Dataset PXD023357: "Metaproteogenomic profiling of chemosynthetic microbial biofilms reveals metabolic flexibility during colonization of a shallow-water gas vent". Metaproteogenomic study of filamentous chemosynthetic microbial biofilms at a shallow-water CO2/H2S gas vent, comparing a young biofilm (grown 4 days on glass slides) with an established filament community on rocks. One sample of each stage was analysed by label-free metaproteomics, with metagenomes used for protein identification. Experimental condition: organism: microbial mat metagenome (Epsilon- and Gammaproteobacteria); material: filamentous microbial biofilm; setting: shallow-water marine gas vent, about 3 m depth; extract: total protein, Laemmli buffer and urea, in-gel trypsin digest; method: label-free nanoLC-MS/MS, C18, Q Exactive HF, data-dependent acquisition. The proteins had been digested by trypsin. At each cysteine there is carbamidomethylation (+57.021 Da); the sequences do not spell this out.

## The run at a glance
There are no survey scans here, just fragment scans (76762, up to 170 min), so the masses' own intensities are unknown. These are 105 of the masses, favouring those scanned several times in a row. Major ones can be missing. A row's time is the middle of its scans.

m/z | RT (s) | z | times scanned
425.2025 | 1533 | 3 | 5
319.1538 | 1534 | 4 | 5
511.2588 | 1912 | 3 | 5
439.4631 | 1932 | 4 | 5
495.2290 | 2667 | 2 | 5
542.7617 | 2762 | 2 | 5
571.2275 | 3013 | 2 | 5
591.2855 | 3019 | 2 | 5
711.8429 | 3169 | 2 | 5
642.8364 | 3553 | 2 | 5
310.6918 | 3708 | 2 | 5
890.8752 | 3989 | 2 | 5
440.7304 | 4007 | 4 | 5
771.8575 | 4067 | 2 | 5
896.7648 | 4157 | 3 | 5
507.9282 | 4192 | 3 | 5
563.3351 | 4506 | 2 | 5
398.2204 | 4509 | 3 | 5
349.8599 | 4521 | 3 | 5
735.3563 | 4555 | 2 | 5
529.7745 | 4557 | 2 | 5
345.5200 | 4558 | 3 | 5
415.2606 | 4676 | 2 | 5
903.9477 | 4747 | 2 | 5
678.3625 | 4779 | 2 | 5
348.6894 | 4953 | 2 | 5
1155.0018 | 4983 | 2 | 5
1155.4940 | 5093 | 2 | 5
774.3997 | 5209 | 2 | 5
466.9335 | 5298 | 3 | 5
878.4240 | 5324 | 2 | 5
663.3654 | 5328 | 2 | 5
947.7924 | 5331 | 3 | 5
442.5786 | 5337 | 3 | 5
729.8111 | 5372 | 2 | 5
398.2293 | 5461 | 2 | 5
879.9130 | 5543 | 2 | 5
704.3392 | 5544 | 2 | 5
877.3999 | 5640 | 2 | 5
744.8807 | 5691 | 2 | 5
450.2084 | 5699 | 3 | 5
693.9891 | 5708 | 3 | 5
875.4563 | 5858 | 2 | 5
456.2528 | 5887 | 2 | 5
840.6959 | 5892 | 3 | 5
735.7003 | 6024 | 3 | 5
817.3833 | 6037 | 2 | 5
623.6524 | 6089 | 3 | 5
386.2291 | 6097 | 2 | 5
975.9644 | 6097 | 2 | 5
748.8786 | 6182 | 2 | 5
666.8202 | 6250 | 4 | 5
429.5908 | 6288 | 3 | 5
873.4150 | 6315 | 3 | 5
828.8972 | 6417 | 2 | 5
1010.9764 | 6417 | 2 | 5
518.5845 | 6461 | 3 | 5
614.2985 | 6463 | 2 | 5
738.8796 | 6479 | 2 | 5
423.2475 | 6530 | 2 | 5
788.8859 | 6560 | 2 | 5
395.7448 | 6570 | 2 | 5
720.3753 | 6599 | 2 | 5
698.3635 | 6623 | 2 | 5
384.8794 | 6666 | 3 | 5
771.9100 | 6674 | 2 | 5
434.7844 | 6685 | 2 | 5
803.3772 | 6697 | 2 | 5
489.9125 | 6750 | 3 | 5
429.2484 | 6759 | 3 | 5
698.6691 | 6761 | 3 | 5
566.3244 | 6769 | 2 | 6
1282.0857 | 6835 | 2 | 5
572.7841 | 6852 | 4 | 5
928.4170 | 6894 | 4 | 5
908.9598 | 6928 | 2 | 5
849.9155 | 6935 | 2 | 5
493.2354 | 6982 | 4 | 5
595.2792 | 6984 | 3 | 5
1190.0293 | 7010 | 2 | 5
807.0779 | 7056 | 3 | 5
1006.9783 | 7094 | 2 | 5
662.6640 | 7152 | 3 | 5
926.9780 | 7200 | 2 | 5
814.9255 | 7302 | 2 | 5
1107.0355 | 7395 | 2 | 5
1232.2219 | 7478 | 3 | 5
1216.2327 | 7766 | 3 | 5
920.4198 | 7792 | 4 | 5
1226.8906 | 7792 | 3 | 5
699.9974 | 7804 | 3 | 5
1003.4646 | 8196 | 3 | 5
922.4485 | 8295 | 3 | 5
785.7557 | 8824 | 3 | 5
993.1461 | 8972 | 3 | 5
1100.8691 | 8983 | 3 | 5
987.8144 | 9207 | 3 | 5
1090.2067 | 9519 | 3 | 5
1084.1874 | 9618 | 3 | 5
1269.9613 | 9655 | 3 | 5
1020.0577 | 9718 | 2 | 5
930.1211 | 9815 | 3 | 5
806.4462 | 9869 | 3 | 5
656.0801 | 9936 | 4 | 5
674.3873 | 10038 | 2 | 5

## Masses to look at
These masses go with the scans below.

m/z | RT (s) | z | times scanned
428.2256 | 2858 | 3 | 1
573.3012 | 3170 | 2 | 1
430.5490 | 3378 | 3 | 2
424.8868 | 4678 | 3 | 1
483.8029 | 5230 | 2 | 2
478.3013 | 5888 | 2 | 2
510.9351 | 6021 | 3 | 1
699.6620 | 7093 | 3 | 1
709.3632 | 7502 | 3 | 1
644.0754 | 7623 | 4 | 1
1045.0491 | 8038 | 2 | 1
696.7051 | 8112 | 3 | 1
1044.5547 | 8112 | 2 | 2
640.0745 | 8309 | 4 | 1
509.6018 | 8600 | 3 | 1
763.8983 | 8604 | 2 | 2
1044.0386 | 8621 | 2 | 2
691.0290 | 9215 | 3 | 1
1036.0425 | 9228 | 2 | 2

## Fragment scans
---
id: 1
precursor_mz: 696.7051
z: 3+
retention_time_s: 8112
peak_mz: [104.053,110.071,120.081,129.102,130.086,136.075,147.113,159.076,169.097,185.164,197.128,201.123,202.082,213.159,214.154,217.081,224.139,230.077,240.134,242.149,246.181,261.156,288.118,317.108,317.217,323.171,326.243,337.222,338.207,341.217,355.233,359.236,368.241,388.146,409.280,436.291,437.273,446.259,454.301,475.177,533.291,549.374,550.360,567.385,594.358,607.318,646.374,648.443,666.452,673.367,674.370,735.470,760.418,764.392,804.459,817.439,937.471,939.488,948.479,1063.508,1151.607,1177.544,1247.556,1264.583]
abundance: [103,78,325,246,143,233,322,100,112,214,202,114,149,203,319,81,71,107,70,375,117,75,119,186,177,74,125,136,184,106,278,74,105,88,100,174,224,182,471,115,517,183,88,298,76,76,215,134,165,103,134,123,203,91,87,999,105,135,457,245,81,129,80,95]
Call: QIIVIVSASNDMGNISEAVK (confident)
Identified fragments: 104.053: imm M, 129.102: y1-H2O, 130.086: y1-NH3, 147.113: y1, 159.076: int SA, 185.164: int IV-CO, 201.123: int IS, 202.082: int SN, 213.159: int IV, 214.154: a2, 217.081: int SE, 224.139: b2-H2O, 230.077: int ND, 242.149: b2, 246.181: y2, 288.118: int SEA, 317.108: int SND, 317.217: y3, 326.243: int IIV, 337.222: b3-H2O, 338.207: b3-NH3, 355.233: b3, 388.146: int ASND, 436.291: b4-H2O, 437.273: b4-NH3, 446.259: y4, 454.301: b4, 533.291: y5, 549.374: b5-H2O, 550.360: b5-NH3, 567.385: b5, 646.374: y6, 648.443: b6-H2O, 666.452: b6, 735.470: b7-H2O, 760.418: y7, 817.439: y8, 948.479: y9, 1063.508: y10, 1177.544: y11, 1247.556: y12-NH3, 1264.583: y12

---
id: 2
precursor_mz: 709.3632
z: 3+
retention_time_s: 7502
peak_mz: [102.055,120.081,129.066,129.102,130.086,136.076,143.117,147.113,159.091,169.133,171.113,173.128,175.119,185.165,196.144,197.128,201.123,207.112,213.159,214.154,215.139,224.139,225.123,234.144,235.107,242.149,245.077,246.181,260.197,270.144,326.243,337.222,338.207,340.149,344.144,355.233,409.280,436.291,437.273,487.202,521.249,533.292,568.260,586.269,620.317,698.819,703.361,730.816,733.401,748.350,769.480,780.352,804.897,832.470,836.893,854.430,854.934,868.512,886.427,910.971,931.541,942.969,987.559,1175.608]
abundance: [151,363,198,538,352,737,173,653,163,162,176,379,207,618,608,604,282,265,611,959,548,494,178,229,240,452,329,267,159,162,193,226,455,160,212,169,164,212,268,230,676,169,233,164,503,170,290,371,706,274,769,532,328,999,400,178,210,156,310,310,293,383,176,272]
Call: QIIVIVSASNDM(ox)GNISEAVK with a sodium ion in place of a proton (+21.982 Da); the site is not settled (possible)
Identified fragments: 102.055: imm E, 129.102: y1-H2O, 130.086: y1-NH3, 147.113: y1, 214.154: a2, 224.139: b2-H2O, 225.123: b2-NH3, 242.149: b2, 246.181: y2, 326.243: int IIV, 337.222: b3-H2O, 338.207: b3-NH3, 355.233: b3, 436.291: b4-H2O, 437.273: b4-NH3, 533.292: y5, 698.819: y14-CH4SO 2+, 703.361: precursor-H2O 3+, 730.816: y14 2+, 748.350: y15-CH4SO 2+, 780.352: y15 2+, 804.897: y16-CH4SO 2+, 836.893: y16 2+, 854.430: y17-CH4SO 2+, 854.934: y17-CH4SO 2+ isotope, 886.427: y17 2+, 910.971: y18-CH4SO 2+, 942.969: y18 2+

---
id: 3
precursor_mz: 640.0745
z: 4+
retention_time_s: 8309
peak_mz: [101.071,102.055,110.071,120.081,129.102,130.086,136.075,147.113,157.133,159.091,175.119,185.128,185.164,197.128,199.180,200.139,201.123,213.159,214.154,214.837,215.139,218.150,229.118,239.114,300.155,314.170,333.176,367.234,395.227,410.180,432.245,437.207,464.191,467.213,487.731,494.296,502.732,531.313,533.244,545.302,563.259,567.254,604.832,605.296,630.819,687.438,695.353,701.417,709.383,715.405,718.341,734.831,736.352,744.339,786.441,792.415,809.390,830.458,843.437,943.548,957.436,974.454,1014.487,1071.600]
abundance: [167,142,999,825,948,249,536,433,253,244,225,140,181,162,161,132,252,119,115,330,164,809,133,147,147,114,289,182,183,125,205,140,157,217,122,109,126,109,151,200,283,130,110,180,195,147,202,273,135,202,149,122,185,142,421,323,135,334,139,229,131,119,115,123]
Call: KDYDITHTPMFHQVE(me)GLVVDAK (possible)
Identified fragments: 101.071: imm Q, 110.071: imm H, 120.081: imm F, 129.102: y1-H2O, 130.086: y1-NH3, 136.075: imm Y, 147.113: y1, 185.164: int LV-CO, 197.128: int IT-H2O, 200.139: y2-H2O, 201.123: y2-NH3, 213.159: int LV, 215.139: int IT, 218.150: y2, 229.118: int DI, 239.114: int TH, 300.155: int VE(me)G, 314.170: int E(me)GL, 333.176: y3, 432.245: y4, 437.207: b7 2+, 487.731: b8 2+, 531.313: y5, 604.832: y11 2+, 701.417: y7, 718.341: b6-H2O, 734.831: b12-H2O 2+, 736.352: b6, 792.415: y14 2+, 943.548: y9, 957.436: b16 2+, 974.454: b8, 1071.600: y10

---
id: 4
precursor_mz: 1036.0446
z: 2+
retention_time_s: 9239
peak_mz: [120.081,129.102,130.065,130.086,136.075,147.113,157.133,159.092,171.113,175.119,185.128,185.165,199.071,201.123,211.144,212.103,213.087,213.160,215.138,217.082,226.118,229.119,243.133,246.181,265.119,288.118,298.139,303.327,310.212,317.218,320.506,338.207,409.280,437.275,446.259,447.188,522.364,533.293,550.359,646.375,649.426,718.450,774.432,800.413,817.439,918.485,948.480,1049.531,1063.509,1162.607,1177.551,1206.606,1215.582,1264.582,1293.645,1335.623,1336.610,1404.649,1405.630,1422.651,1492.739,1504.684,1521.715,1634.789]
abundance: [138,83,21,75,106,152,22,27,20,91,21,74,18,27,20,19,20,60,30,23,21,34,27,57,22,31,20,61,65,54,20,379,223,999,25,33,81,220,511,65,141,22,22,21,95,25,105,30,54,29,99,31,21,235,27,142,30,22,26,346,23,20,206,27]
Compared with scan 1, the neutral mass is about 17.02 Da lighter. Recurring here: that scan's y4, y5, y6, y8, y9, y10, y11 and y12. Shifted by that mass: scan 1's b3 to 338.207, b4 to 437.275, b5 to 550.359, b6 to 649.426.
Call: (pyro)-QIIVIVSASNDMGNISEAVK (confident)
Identified fragments: 129.102: y1-H2O, 130.086: y1-NH3, 147.113: y1, 171.113: int AV, 185.165: int IV-CO, 199.071: int SE-H2O, 201.123: int IS, 213.160: int IV, 217.082: int SE, 246.181: y2, 288.118: int SEA, 310.212: a3, 317.218: y3, 338.207: b3, 409.280: a4, 437.275: b4, 446.259: y4, 522.364: a5, 533.293: y5, 550.359: b5, 646.375: y6, 649.426: b6, 718.450: b7-H2O, 800.413: y8-NH3, 817.439: y8, 948.480: y9, 1063.509: y10, 1177.551: y11, 1264.582: y12, 1293.645: b13-H2O, 1335.623: y13, 1404.649: y14-H2O, 1405.630: y14-NH3, 1422.651: y14, 1504.684: y15-NH3, 1521.715: y15, 1634.789: y16

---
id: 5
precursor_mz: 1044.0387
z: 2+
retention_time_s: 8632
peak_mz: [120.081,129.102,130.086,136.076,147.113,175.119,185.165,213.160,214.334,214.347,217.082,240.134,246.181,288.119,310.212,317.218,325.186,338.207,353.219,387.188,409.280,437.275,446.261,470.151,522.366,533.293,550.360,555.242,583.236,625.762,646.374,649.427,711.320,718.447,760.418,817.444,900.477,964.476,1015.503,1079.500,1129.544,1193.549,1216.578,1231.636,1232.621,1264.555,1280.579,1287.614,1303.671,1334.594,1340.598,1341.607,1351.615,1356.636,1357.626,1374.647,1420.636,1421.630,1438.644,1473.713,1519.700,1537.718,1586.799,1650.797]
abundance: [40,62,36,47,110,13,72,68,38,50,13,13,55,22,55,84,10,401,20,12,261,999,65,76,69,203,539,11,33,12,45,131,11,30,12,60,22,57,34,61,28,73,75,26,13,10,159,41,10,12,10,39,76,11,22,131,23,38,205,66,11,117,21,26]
Relative to scan 4, the neutral mass is about 15.99 Da heavier. Shared peaks include scan 4's b6, y1, y2, y3, y4, y5, y6 and y8. Moved by the same mass: that scan's y9 to 964.476, y10 to 1079.500, y11 to 1193.549, y12 to 1280.579, y13 to 1351.615.
Call: (pyro)-QIIVIVSASNDM(ox)GNISEAVK (confident)
Identified fragments: 129.102: y1-H2O, 130.086: y1-NH3, 147.113: y1, 185.165: int IV-CO, 213.160: int IV, 217.082: int SE, 246.181: y2, 288.119: int SEA, 310.212: a3, 317.218: y3, 338.207: b3, 387.188: int SEAV, 409.280: a4, 437.275: b4, 446.261: y4, 522.366: a5, 533.293: y5, 550.360: b5, 646.374: y6, 649.427: b6, 711.320: y14-NH3 2+, 718.447: b7-H2O, 760.418: y7, 817.444: y8, 900.477: y9-CH4SO, 964.476: y9, 1015.503: y10-CH4SO, 1079.500: y10, 1129.544: y11-CH4SO, 1193.549: y11, 1216.578: y12-CH4SO, 1280.579: y12, 1287.614: y13-CH4SO, 1334.594: y13-NH3, 1351.615: y13, 1374.647: y14-CH4SO, 1420.636: y14-H2O, 1421.630: y14-NH3, 1438.644: y14, 1473.713: y15-CH4SO, 1519.700: y15-H2O, 1537.718: y15, 1586.799: y16-CH4SO, 1650.797: y16

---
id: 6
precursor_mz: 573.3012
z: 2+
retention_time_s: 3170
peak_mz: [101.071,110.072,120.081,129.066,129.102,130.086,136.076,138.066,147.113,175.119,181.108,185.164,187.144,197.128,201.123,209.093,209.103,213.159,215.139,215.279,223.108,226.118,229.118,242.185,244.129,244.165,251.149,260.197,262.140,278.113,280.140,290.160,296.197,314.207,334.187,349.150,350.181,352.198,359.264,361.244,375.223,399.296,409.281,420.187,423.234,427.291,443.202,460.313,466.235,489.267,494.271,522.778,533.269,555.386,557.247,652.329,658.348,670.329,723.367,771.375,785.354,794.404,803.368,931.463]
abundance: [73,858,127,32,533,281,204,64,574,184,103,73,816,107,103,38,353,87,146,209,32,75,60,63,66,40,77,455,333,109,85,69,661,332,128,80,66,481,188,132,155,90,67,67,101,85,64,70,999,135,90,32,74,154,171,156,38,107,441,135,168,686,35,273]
Call: TLHAAYNLDK (confident)
Identified fragments: 110.072: imm H, 129.102: y1-H2O, 130.086: y1-NH3, 136.076: imm Y, 147.113: y1, 181.108: int HA-CO, 187.144: a2, 197.128: b2-H2O, 201.123: int LD-CO, 209.103: int HA, 215.139: b2, 229.118: int LD, 244.129: y2-H2O, 251.149: int LH, 262.140: y2, 278.113: int YN, 280.140: int HAA, 334.187: b3-H2O, 349.150: int AYN, 352.198: b3, 375.223: y3, 420.187: int AAYN, 423.234: b4, 443.202: int HAAY, 466.235: y8 2+, 489.267: y4, 494.271: b5, 522.778: y9 2+, 652.329: y5, 723.367: y6, 771.375: b7, 794.404: y7, 931.463: y8

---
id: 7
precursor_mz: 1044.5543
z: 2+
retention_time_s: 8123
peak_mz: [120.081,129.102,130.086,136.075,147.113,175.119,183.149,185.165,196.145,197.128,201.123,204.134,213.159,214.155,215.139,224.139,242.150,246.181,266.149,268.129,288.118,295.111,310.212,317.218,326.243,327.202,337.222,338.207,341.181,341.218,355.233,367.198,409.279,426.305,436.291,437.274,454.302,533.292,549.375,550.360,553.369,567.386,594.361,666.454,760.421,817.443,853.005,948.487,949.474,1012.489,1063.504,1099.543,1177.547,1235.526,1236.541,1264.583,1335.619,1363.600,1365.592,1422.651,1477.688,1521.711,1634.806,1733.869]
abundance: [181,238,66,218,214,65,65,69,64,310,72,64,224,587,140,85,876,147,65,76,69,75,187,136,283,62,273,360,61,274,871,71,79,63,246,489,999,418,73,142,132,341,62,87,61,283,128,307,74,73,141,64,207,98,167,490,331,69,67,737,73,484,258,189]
The same neutral mass as scan 1, in a different charge state and at about the same time. The peaks in common include scan 1's y3, y5, y7, y8, y9, y10, y11 and y12.
Call: QIIVIVSASNDMGNISEAVK (confident)
Identified fragments: 129.102: y1-H2O, 130.086: y1-NH3, 147.113: y1, 185.165: int IV-CO, 201.123: int IS, 213.159: int IV, 214.155: a2, 224.139: b2-H2O, 242.150: b2, 246.181: y2, 288.118: int SEA, 317.218: y3, 326.243: int IIV, 337.222: b3-H2O, 338.207: b3-NH3, 355.233: b3, 426.305: a4, 436.291: b4-H2O, 437.274: b4-NH3, 454.302: b4, 533.292: y5, 549.375: b5-H2O, 550.360: b5-NH3, 567.386: b5, 666.454: b6, 760.421: y7, 817.443: y8, 948.487: y9, 1063.504: y10, 1177.547: y11, 1264.583: y12, 1335.619: y13, 1422.651: y14, 1521.711: y15, 1634.806: y16, 1733.869: y17

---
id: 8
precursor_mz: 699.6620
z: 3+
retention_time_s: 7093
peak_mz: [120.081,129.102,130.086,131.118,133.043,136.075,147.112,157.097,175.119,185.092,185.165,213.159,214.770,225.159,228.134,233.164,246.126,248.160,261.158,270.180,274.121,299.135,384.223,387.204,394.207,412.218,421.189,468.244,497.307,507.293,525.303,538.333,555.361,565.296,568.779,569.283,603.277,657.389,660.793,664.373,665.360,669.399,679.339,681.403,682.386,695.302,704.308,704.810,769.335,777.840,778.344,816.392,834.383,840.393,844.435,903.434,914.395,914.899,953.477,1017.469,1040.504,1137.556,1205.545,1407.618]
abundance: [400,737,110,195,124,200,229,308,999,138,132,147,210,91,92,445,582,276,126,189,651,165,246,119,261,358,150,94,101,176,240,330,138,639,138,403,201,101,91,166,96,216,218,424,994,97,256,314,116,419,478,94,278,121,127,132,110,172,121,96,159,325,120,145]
Call: GVLCLFSDSTNSHNPGYTK (confident)
Identified fragments: 120.081: imm F, 129.102: a2, 130.086: y1-NH3, 133.043: imm C(cam), 136.075: imm Y, 147.112: y1, 157.097: b2, 248.160: y2, 270.180: b3, 387.204: int LCL, 421.189: int CLF, 468.244: y4, 565.296: y5, 603.277: y11 2+, 660.793: y12 2+, 679.339: y6, 695.302: y13-H2O 2+, 704.308: y13 2+, 704.810: y13 2+ isotope, 769.335: y14-NH3 2+, 777.840: y14 2+, 778.344: y14 2+ isotope, 816.392: y7, 834.383: y15 2+, 903.434: y8, 914.395: y16 2+, 914.899: y16 2+ isotope, 1017.469: y9, 1205.545: y11, 1407.618: y13

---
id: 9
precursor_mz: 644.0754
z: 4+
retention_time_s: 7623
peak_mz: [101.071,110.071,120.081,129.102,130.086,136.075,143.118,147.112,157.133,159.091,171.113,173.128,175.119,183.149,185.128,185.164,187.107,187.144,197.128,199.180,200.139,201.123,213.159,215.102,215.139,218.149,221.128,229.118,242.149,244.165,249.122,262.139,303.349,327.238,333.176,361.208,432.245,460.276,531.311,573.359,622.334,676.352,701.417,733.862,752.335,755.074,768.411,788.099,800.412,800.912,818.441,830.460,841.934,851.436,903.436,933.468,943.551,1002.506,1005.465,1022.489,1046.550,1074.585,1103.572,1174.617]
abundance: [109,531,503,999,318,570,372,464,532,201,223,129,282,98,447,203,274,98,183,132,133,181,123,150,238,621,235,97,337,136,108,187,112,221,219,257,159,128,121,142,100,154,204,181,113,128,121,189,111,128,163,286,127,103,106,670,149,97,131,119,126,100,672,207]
Call: K(me)DYDITHTPM(ox)FHQVEGLVVDAK (unlikely) / KD(me)YDITHTPM(ox)FHQVEGLVVDAK (unlikely) / KDYD(me)ITHTPM(ox)FHQVEGLVVDAK (unlikely)
Identified fragments (best match): 101.071: imm Q, 110.071: imm H, 120.081: imm F, 129.102: y1-H2O, 130.086: y1-NH3, 136.075: imm Y, 147.112: y1, 200.139: y2-H2O, 201.123: y2-NH3, 218.149: y2, 333.176: y3, 432.245: y4, 531.311: y5, 701.417: y7, 830.460: y8

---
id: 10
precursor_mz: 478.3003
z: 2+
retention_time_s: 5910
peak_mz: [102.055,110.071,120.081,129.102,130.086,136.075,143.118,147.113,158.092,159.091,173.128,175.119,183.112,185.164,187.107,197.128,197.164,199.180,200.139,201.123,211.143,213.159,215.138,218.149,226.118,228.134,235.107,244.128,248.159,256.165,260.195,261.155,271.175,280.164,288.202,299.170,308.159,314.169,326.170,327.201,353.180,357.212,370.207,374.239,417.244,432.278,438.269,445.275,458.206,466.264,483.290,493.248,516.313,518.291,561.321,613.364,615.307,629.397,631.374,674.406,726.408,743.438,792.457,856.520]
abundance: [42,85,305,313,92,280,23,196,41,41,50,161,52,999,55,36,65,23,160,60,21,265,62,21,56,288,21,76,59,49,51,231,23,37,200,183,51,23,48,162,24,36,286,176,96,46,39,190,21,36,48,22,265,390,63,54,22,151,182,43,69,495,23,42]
Call: VINLAALNK (confident)
Identified fragments: 129.102: y1-H2O, 130.086: y1-NH3, 147.113: y1, 185.164: a2, 200.139: int IN-CO, 213.159: b2, 228.134: int IN, 244.128: y2-NH3, 256.165: int LAA, 261.155: y2, 299.170: int NLA, 327.201: b3, 357.212: y3-NH3, 370.207: int NLAA, 374.239: y3, 445.275: y4, 516.313: y5, 629.397: y6, 726.408: y7-NH3, 743.438: y7, 792.457: b8-NH3, 856.520: y8

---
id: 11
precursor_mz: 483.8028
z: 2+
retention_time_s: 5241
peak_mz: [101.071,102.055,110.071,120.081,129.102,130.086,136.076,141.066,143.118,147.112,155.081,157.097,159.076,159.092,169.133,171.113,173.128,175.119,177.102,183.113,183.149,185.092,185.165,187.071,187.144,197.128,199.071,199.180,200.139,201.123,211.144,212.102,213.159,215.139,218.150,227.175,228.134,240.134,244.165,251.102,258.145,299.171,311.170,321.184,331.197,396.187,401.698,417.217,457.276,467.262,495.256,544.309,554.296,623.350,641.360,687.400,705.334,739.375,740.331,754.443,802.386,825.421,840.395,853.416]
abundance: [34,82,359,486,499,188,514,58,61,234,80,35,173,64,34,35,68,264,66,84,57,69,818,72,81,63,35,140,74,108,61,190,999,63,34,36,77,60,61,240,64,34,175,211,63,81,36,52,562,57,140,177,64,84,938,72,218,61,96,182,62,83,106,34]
Call: VLIPSPNVK (probable)
Identified fragments: 129.102: y1-H2O, 130.086: y1-NH3, 147.112: y1, 157.097: int PS-CO, 183.149: int IP-CO, 185.092: int PS, 185.165: a2, 199.180: int LI-CO, 211.144: int IP, 212.102: int PN, 213.159: b2, 227.175: int LI, 311.170: int PNV, 321.184: y6 2+, 396.187: int PSPN, 457.276: y4, 495.256: int PSPNV, 544.309: y5, 623.350: y6-H2O, 641.360: y6, 754.443: y7

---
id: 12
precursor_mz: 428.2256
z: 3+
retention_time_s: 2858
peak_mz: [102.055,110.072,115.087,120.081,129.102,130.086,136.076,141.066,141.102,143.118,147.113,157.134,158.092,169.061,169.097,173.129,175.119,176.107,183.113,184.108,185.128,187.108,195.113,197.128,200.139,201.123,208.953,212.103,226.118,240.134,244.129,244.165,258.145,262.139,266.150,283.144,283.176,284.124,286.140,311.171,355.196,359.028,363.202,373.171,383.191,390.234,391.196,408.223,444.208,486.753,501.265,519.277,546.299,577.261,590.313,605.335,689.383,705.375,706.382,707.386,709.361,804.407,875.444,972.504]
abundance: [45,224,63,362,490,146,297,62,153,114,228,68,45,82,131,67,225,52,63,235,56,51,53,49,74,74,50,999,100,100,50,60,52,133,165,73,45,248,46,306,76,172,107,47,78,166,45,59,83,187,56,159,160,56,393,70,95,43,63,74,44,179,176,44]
Call: (+26)-ANVPADVAEKDK (probable)
Identified fragments: 102.055: imm E, 129.102: y1-H2O, 130.086: y1-NH3, 141.102: int PA-CO, 147.113: y1, 169.097: int PA, 184.108: a2, 187.108: y3-NH3 2+, 197.128: int VP, 212.103: b2, 240.134: int EK-H2O, 244.129: y2-H2O, 258.145: int EK, 262.139: y2, 283.176: a3, 284.124: int PAD, 286.140: int ADV, 311.171: b3, 373.171: int EKD, 383.191: int VPAD, 390.234: y3, 391.196: b4-NH3, 408.223: b4, 444.208: int AEKD, 486.753: y9 2+, 501.265: y4-H2O, 519.277: y4, 577.261: b6-NH3, 590.313: y5, 689.383: y6, 804.407: y7, 875.444: y8, 972.504: y9

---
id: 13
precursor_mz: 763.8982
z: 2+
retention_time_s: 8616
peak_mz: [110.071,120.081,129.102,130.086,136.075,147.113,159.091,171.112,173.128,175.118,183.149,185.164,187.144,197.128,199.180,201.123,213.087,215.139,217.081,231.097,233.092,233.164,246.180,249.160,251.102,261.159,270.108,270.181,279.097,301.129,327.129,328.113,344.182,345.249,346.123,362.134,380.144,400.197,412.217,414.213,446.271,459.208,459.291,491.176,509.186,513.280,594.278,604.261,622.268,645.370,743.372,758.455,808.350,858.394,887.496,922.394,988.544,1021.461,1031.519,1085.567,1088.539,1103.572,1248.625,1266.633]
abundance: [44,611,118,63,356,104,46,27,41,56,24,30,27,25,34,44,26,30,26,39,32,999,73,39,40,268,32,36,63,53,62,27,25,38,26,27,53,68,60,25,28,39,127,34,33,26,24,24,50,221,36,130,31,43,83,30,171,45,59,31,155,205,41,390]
Call: FIYDTEIWNVVK (confident)
Identified fragments: 120.081: imm F, 129.102: y1-H2O, 130.086: y1-NH3, 136.075: imm Y, 147.113: y1, 159.091: imm W, 213.087: int TE-H2O, 217.081: int DT, 231.097: int TE, 233.164: a2, 246.180: y2, 251.102: int YD-CO, 261.159: b2, 279.097: int YD, 301.129: int WN, 328.113: int DTE-H2O, 344.182: int TEI, 345.249: y3, 346.123: int DTE, 362.134: int YDT-H2O, 380.144: int YDT, 400.197: int WNV, 414.213: int IWN, 459.208: int DTEI, 459.291: y4, 509.186: int YDTE, 513.280: int IWNV, 645.370: y5, 758.455: y6, 887.496: y7, 988.544: y8, 1085.567: y9-H2O, 1103.572: y9, 1248.625: y10-H2O, 1266.633: y10

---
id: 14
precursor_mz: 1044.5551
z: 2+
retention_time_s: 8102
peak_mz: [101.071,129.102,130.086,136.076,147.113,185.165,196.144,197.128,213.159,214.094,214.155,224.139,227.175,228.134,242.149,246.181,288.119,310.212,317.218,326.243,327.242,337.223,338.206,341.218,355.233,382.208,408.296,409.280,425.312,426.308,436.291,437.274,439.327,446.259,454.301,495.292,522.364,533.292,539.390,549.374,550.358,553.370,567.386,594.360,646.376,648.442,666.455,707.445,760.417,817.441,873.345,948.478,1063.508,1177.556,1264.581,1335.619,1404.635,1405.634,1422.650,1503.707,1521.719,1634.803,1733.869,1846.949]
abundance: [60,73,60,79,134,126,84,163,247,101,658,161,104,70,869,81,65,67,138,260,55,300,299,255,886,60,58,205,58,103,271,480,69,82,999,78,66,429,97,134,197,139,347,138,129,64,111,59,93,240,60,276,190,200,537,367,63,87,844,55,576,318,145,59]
The same precursor as scan 7 and at about the same time. The peaks in common include scan 7's y10, y11, y12, y13, y14, y15, y16 and y17.
Call: QIIVIVSASNDMGNISEAVK (confident)
Identified fragments: 101.071: a1, 129.102: y1-H2O, 130.086: y1-NH3, 147.113: y1, 185.165: int IV-CO, 213.159: int IV, 214.155: a2, 224.139: b2-H2O, 227.175: int II, 228.134: int NI, 242.149: b2, 246.181: y2, 288.119: int SEA, 317.218: y3, 326.243: int IIV, 327.242: a3, 337.223: b3-H2O, 338.206: b3-NH3, 355.233: b3, 425.312: int IVIV, 426.308: a4, 436.291: b4-H2O, 437.274: b4-NH3, 439.327: int IIVI, 446.259: y4, 454.301: b4, 533.292: y5, 539.390: a5, 549.374: b5-H2O, 550.358: b5-NH3, 567.386: b5, 646.376: y6, 648.442: b6-H2O, 666.455: b6, 760.417: y7, 817.441: y8, 948.478: y9, 1063.508: y10, 1177.556: y11, 1264.581: y12, 1335.619: y13, 1404.635: y14-H2O, 1405.634: y14-NH3, 1422.650: y14, 1503.707: y15-H2O, 1521.719: y15, 1634.803: y16, 1733.869: y17, 1846.949: y18

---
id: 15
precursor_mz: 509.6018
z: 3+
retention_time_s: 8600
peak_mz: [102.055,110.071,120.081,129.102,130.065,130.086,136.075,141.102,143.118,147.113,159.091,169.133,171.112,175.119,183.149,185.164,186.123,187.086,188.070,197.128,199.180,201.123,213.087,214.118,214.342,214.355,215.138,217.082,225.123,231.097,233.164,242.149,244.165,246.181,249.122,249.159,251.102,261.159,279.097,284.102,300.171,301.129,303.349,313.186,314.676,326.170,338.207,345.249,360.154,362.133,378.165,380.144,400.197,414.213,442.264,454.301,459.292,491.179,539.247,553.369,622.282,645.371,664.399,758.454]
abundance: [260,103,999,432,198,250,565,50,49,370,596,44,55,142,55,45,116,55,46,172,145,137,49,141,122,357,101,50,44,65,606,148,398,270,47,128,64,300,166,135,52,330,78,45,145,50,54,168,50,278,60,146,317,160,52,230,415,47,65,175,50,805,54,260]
Same neutral mass as scan 13, at another charge and at about the same time. Recurring here: that scan's b2, y1, y2, y3, y4, y5 and y6.
Call: FIYDTEIWNVVK (confident)
Identified fragments: 102.055: imm E, 120.081: imm F, 129.102: y1-H2O, 130.086: y1-NH3, 136.075: imm Y, 147.113: y1, 159.091: imm W, 186.123: int NV-CO, 213.087: int TE-H2O, 214.118: int NV, 217.082: int DT, 231.097: int TE, 233.164: a2, 246.181: y2, 251.102: int YD-CO, 261.159: b2, 279.097: int YD, 300.171: int IW, 301.129: int WN, 313.186: int NVV, 314.676: y5-NH3 2+, 345.249: y3, 362.133: int YDT-H2O, 380.144: int YDT, 400.197: int WNV, 414.213: int IWN, 442.264: y4-NH3, 459.292: y4, 539.247: b4, 622.282: b5-H2O, 645.371: y5, 758.454: y6

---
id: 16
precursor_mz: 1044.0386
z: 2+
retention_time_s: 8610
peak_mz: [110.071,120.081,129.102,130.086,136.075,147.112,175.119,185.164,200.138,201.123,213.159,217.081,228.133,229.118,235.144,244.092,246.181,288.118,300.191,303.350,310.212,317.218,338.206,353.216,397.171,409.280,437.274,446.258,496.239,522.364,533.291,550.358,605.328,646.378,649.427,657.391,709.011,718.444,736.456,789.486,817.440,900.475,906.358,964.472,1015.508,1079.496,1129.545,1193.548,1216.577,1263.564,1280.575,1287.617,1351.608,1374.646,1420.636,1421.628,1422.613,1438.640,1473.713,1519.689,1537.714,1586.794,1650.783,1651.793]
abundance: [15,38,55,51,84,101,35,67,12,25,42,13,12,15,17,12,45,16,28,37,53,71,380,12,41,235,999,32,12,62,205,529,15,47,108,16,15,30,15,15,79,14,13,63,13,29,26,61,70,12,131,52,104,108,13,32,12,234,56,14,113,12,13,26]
The same precursor as scan 5 and at about the same time. Shared peaks include that scan's y9, y10, y11, y12, y13, y14, y15 and y16.
Call: (pyro)-QIIVIVSASNDM(ox)GNISEAVK (confident)
Identified fragments: 129.102: y1-H2O, 130.086: y1-NH3, 147.112: y1, 185.164: int IV-CO, 200.138: int NI-CO, 201.123: int IS, 213.159: int IV, 217.081: int SE, 228.133: int NI, 246.181: y2, 288.118: int SEA, 300.191: y3-NH3, 310.212: a3, 317.218: y3, 338.206: b3, 409.280: a4, 437.274: b4, 446.258: y4, 522.364: a5, 533.291: y5, 550.358: b5, 646.378: y6, 649.427: b6, 718.444: b7-H2O, 736.456: b7, 789.486: b8-H2O, 817.440: y8, 900.475: y9-CH4SO, 964.472: y9, 1015.508: y10-CH4SO, 1079.496: y10, 1129.545: y11-CH4SO, 1193.548: y11, 1216.577: y12-CH4SO, 1280.575: y12, 1287.617: y13-CH4SO, 1351.608: y13, 1374.646: y14-CH4SO, 1420.636: y14-H2O, 1421.628: y14-NH3, 1438.640: y14, 1473.713: y15-CH4SO, 1519.689: y15-H2O, 1537.714: y15, 1586.794: y16-CH4SO, 1650.783: y16, 1651.793: y16 isotope

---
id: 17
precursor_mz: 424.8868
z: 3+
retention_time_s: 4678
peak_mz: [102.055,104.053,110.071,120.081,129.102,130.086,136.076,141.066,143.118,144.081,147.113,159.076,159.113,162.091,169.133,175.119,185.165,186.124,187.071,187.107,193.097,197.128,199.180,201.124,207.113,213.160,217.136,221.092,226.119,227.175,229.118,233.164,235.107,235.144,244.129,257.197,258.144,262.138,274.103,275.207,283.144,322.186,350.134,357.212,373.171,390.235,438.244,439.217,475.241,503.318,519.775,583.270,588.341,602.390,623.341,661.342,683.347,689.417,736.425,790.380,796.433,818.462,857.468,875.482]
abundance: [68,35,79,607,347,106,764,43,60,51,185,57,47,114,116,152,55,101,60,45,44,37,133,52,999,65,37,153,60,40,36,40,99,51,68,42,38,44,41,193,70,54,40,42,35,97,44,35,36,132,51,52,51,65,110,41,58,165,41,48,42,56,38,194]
Call: SFYGESVLDKK (confident)
Identified fragments: 102.055: imm E, 120.081: imm F, 129.102: y1-H2O, 130.086: y1-NH3, 136.076: imm Y, 147.113: y1, 159.076: int GE-CO, 185.165: int VL-CO, 187.071: int GE, 187.107: y3-NH3 2+, 193.097: int YG-CO, 201.124: int LD-CO, 207.113: a2, 213.160: int VL, 221.092: int YG, 229.118: int LD, 235.107: b2, 244.129: int DK, 257.197: y2-H2O, 274.103: int GES, 275.207: y2, 350.134: int YGE, 357.212: int LDK, 373.171: int GESV, 390.235: y3, 438.244: y8 2+, 503.318: y4, 519.775: y9 2+, 602.390: y5, 689.417: y6, 818.462: y7, 857.468: y8-H2O, 875.482: y8

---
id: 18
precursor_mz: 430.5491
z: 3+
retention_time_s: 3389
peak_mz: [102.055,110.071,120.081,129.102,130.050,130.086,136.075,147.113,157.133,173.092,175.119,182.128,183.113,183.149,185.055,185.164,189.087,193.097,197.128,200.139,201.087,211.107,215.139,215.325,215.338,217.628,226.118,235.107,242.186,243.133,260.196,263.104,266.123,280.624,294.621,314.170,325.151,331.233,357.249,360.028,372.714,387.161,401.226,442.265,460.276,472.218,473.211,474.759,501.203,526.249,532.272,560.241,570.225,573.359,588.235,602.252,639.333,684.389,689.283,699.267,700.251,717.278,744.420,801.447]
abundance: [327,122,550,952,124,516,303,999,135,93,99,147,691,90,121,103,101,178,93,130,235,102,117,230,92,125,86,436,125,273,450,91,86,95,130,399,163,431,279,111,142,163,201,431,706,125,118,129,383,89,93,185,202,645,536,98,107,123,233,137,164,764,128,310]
Call: DDRNSEIEALK (confident)
Identified fragments: 102.055: imm E, 129.102: y1-H2O, 130.086: y1-NH3, 147.113: y1, 173.092: int EA-CO, 201.087: int EA, 215.139: int EI-CO, 242.186: y2-H2O, 243.133: int EI, 260.196: y2, 294.621: b5 2+, 314.170: int IEA, 331.233: y3, 387.161: b3, 442.265: y4-H2O, 460.276: y4, 473.211: a4, 501.203: b4, 560.241: a5, 570.225: b5-H2O, 573.359: y5, 588.235: b5, 684.389: y6-H2O, 689.283: a6, 699.267: b6-H2O, 700.251: b6-NH3, 717.278: b6

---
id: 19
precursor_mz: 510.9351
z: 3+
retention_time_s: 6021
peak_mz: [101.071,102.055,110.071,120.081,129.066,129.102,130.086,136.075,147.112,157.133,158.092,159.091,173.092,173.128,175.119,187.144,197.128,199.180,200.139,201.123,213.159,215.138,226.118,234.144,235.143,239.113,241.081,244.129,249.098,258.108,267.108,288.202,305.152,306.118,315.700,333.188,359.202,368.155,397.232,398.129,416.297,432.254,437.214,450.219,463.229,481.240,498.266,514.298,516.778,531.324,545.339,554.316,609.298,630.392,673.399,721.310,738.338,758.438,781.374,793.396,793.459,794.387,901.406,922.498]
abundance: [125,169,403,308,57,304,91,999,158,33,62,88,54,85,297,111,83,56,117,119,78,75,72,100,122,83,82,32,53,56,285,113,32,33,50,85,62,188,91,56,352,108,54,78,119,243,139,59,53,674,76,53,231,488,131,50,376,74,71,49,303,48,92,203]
Call: HETLQEYVDKLR (confident)
Identified fragments: 101.071: imm Q, 102.055: imm E, 110.071: imm H, 136.075: imm Y, 158.092: y1-NH3, 175.119: y1, 187.144: int TL-CO, 197.128: int TL-H2O, 200.139: y3-NH3 2+, 215.138: int TL, 239.113: a2, 244.129: int DK, 249.098: b2-H2O, 258.108: int QE, 267.108: b2, 288.202: y2, 305.152: b5 2+, 315.700: y5 2+, 368.155: b3, 397.232: y6 2+, 416.297: y3, 463.229: b4-H2O, 481.240: b4, 514.298: y4-NH3, 516.778: y8-H2O 2+, 531.324: y4, 609.298: b5, 630.392: y5, 721.310: b6-NH3, 738.338: b6, 793.459: y6, 901.406: b7, 922.498: y7

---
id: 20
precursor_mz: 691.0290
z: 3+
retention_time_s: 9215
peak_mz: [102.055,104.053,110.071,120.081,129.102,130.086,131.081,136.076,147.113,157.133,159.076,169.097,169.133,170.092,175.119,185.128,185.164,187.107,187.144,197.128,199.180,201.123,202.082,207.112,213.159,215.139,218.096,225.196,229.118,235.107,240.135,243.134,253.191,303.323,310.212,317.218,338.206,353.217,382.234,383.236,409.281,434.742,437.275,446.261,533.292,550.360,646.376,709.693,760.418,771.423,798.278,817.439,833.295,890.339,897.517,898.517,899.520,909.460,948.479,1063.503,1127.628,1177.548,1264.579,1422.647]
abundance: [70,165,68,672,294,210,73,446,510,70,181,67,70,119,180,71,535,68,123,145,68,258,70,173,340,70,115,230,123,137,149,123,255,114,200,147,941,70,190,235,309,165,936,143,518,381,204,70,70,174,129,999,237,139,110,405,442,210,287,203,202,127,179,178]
Same neutral mass as scan 4, in a different charge state and at about the same time. Recurring here: scan 4's y5, y6, y8, y9, y10, y11, y12 and y14.
Call: (pyro)-QIIVIVSASNDMGNISEAVK (confident)
Identified fragments: 102.055: imm E, 104.053: imm M, 129.102: y1-H2O, 130.086: y1-NH3, 131.081: int SA-CO, 147.113: y1, 159.076: int SA, 169.097: int VS-H2O, 185.164: int IV-CO, 187.107: int VS, 197.128: a2, 201.123: int IS, 202.082: int SN, 207.112: b2-H2O, 213.159: int IV, 310.212: a3, 317.218: y3, 338.206: b3, 409.281: a4, 437.275: b4, 446.261: y4, 533.292: y5, 550.360: b5, 646.376: y6, 760.418: y7, 817.439: y8, 948.479: y9, 1063.503: y10, 1177.548: y11, 1264.579: y12, 1422.647: y14

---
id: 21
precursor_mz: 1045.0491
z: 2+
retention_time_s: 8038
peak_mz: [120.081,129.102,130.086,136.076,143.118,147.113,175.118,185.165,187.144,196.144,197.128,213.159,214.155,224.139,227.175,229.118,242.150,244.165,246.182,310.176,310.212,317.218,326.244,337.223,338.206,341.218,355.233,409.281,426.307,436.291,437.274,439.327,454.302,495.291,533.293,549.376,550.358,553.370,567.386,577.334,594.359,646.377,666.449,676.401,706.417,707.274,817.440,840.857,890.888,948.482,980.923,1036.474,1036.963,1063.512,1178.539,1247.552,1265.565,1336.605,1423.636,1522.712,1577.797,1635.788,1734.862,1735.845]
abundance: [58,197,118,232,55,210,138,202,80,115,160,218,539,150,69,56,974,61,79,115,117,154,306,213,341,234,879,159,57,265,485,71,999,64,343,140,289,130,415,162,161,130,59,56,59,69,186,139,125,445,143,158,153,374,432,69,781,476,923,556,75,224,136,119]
Against scan 14, this peptide measures about 0.99 Da heavier. The peaks in common include scan 14's y1, y2, y3, y5, y6, y8, y9 and y10. Moved by the same mass: scan 14's y11 to 1178.539, y12 to 1265.565, y13 to 1336.605, y14 to 1423.636, y15 to 1522.712.
Call: QIIVIVSASN(deam)DMGNISEAVK (confident)
Identified fragments: 129.102: y1-H2O, 130.086: y1-NH3, 147.113: y1, 185.165: int IV-CO, 213.159: int IV, 214.155: a2, 224.139: b2-H2O, 227.175: int II, 242.150: b2, 246.182: y2, 317.218: y3, 326.244: int IIV, 337.223: b3-H2O, 338.206: b3-NH3, 355.233: b3, 426.307: a4, 436.291: b4-H2O, 437.274: b4-NH3, 439.327: int IIVI, 454.302: b4, 533.293: y5, 549.376: b5-H2O, 550.358: b5-NH3, 567.386: b5, 646.377: y6, 666.449: b6, 817.440: y8, 948.482: y9, 1063.512: y10, 1178.539: y11, 1247.552: y12-H2O, 1265.565: y12, 1336.605: y13, 1423.636: y14, 1522.712: y15, 1635.788: y16, 1734.862: y17

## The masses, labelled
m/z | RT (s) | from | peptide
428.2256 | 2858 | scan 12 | (+26)-ANVPADVAEKDK
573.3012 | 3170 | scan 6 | TLHAAYNLDK
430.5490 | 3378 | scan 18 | DDRNSEIEALK
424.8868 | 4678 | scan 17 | SFYGESVLDKK
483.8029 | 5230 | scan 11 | VLIPSPNVK
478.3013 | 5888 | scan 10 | VINLAALNK
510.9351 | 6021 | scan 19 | HETLQEYVDKLR
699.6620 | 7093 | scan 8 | GVLCLFSDSTNSHNPGYTK
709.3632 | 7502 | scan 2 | QIIVIVSASNDM(ox)GNISEAVK + a sodium ion in place of a proton (+21.982 Da) (site open) (only a guess)
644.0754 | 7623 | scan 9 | K(me)DYDITHTPM(ox)FHQVEGLVVDAK (only a guess)
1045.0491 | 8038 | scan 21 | QIIVIVSASN(deam)DMGNISEAVK
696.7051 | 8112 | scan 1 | QIIVIVSASNDMGNISEAVK
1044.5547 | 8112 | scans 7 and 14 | QIIVIVSASNDMGNISEAVK
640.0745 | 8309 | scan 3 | KDYDITHTPMFHQVE(me)GLVVDAK (only a guess)
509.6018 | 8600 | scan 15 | FIYDTEIWNVVK
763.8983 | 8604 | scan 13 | FIYDTEIWNVVK
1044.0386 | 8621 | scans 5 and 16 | (pyro)-QIIVIVSASNDM(ox)GNISEAVK
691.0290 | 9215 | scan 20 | (pyro)-QIIVIVSASNDMGNISEAVK
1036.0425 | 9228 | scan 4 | (pyro)-QIIVIVSASNDMGNISEAVK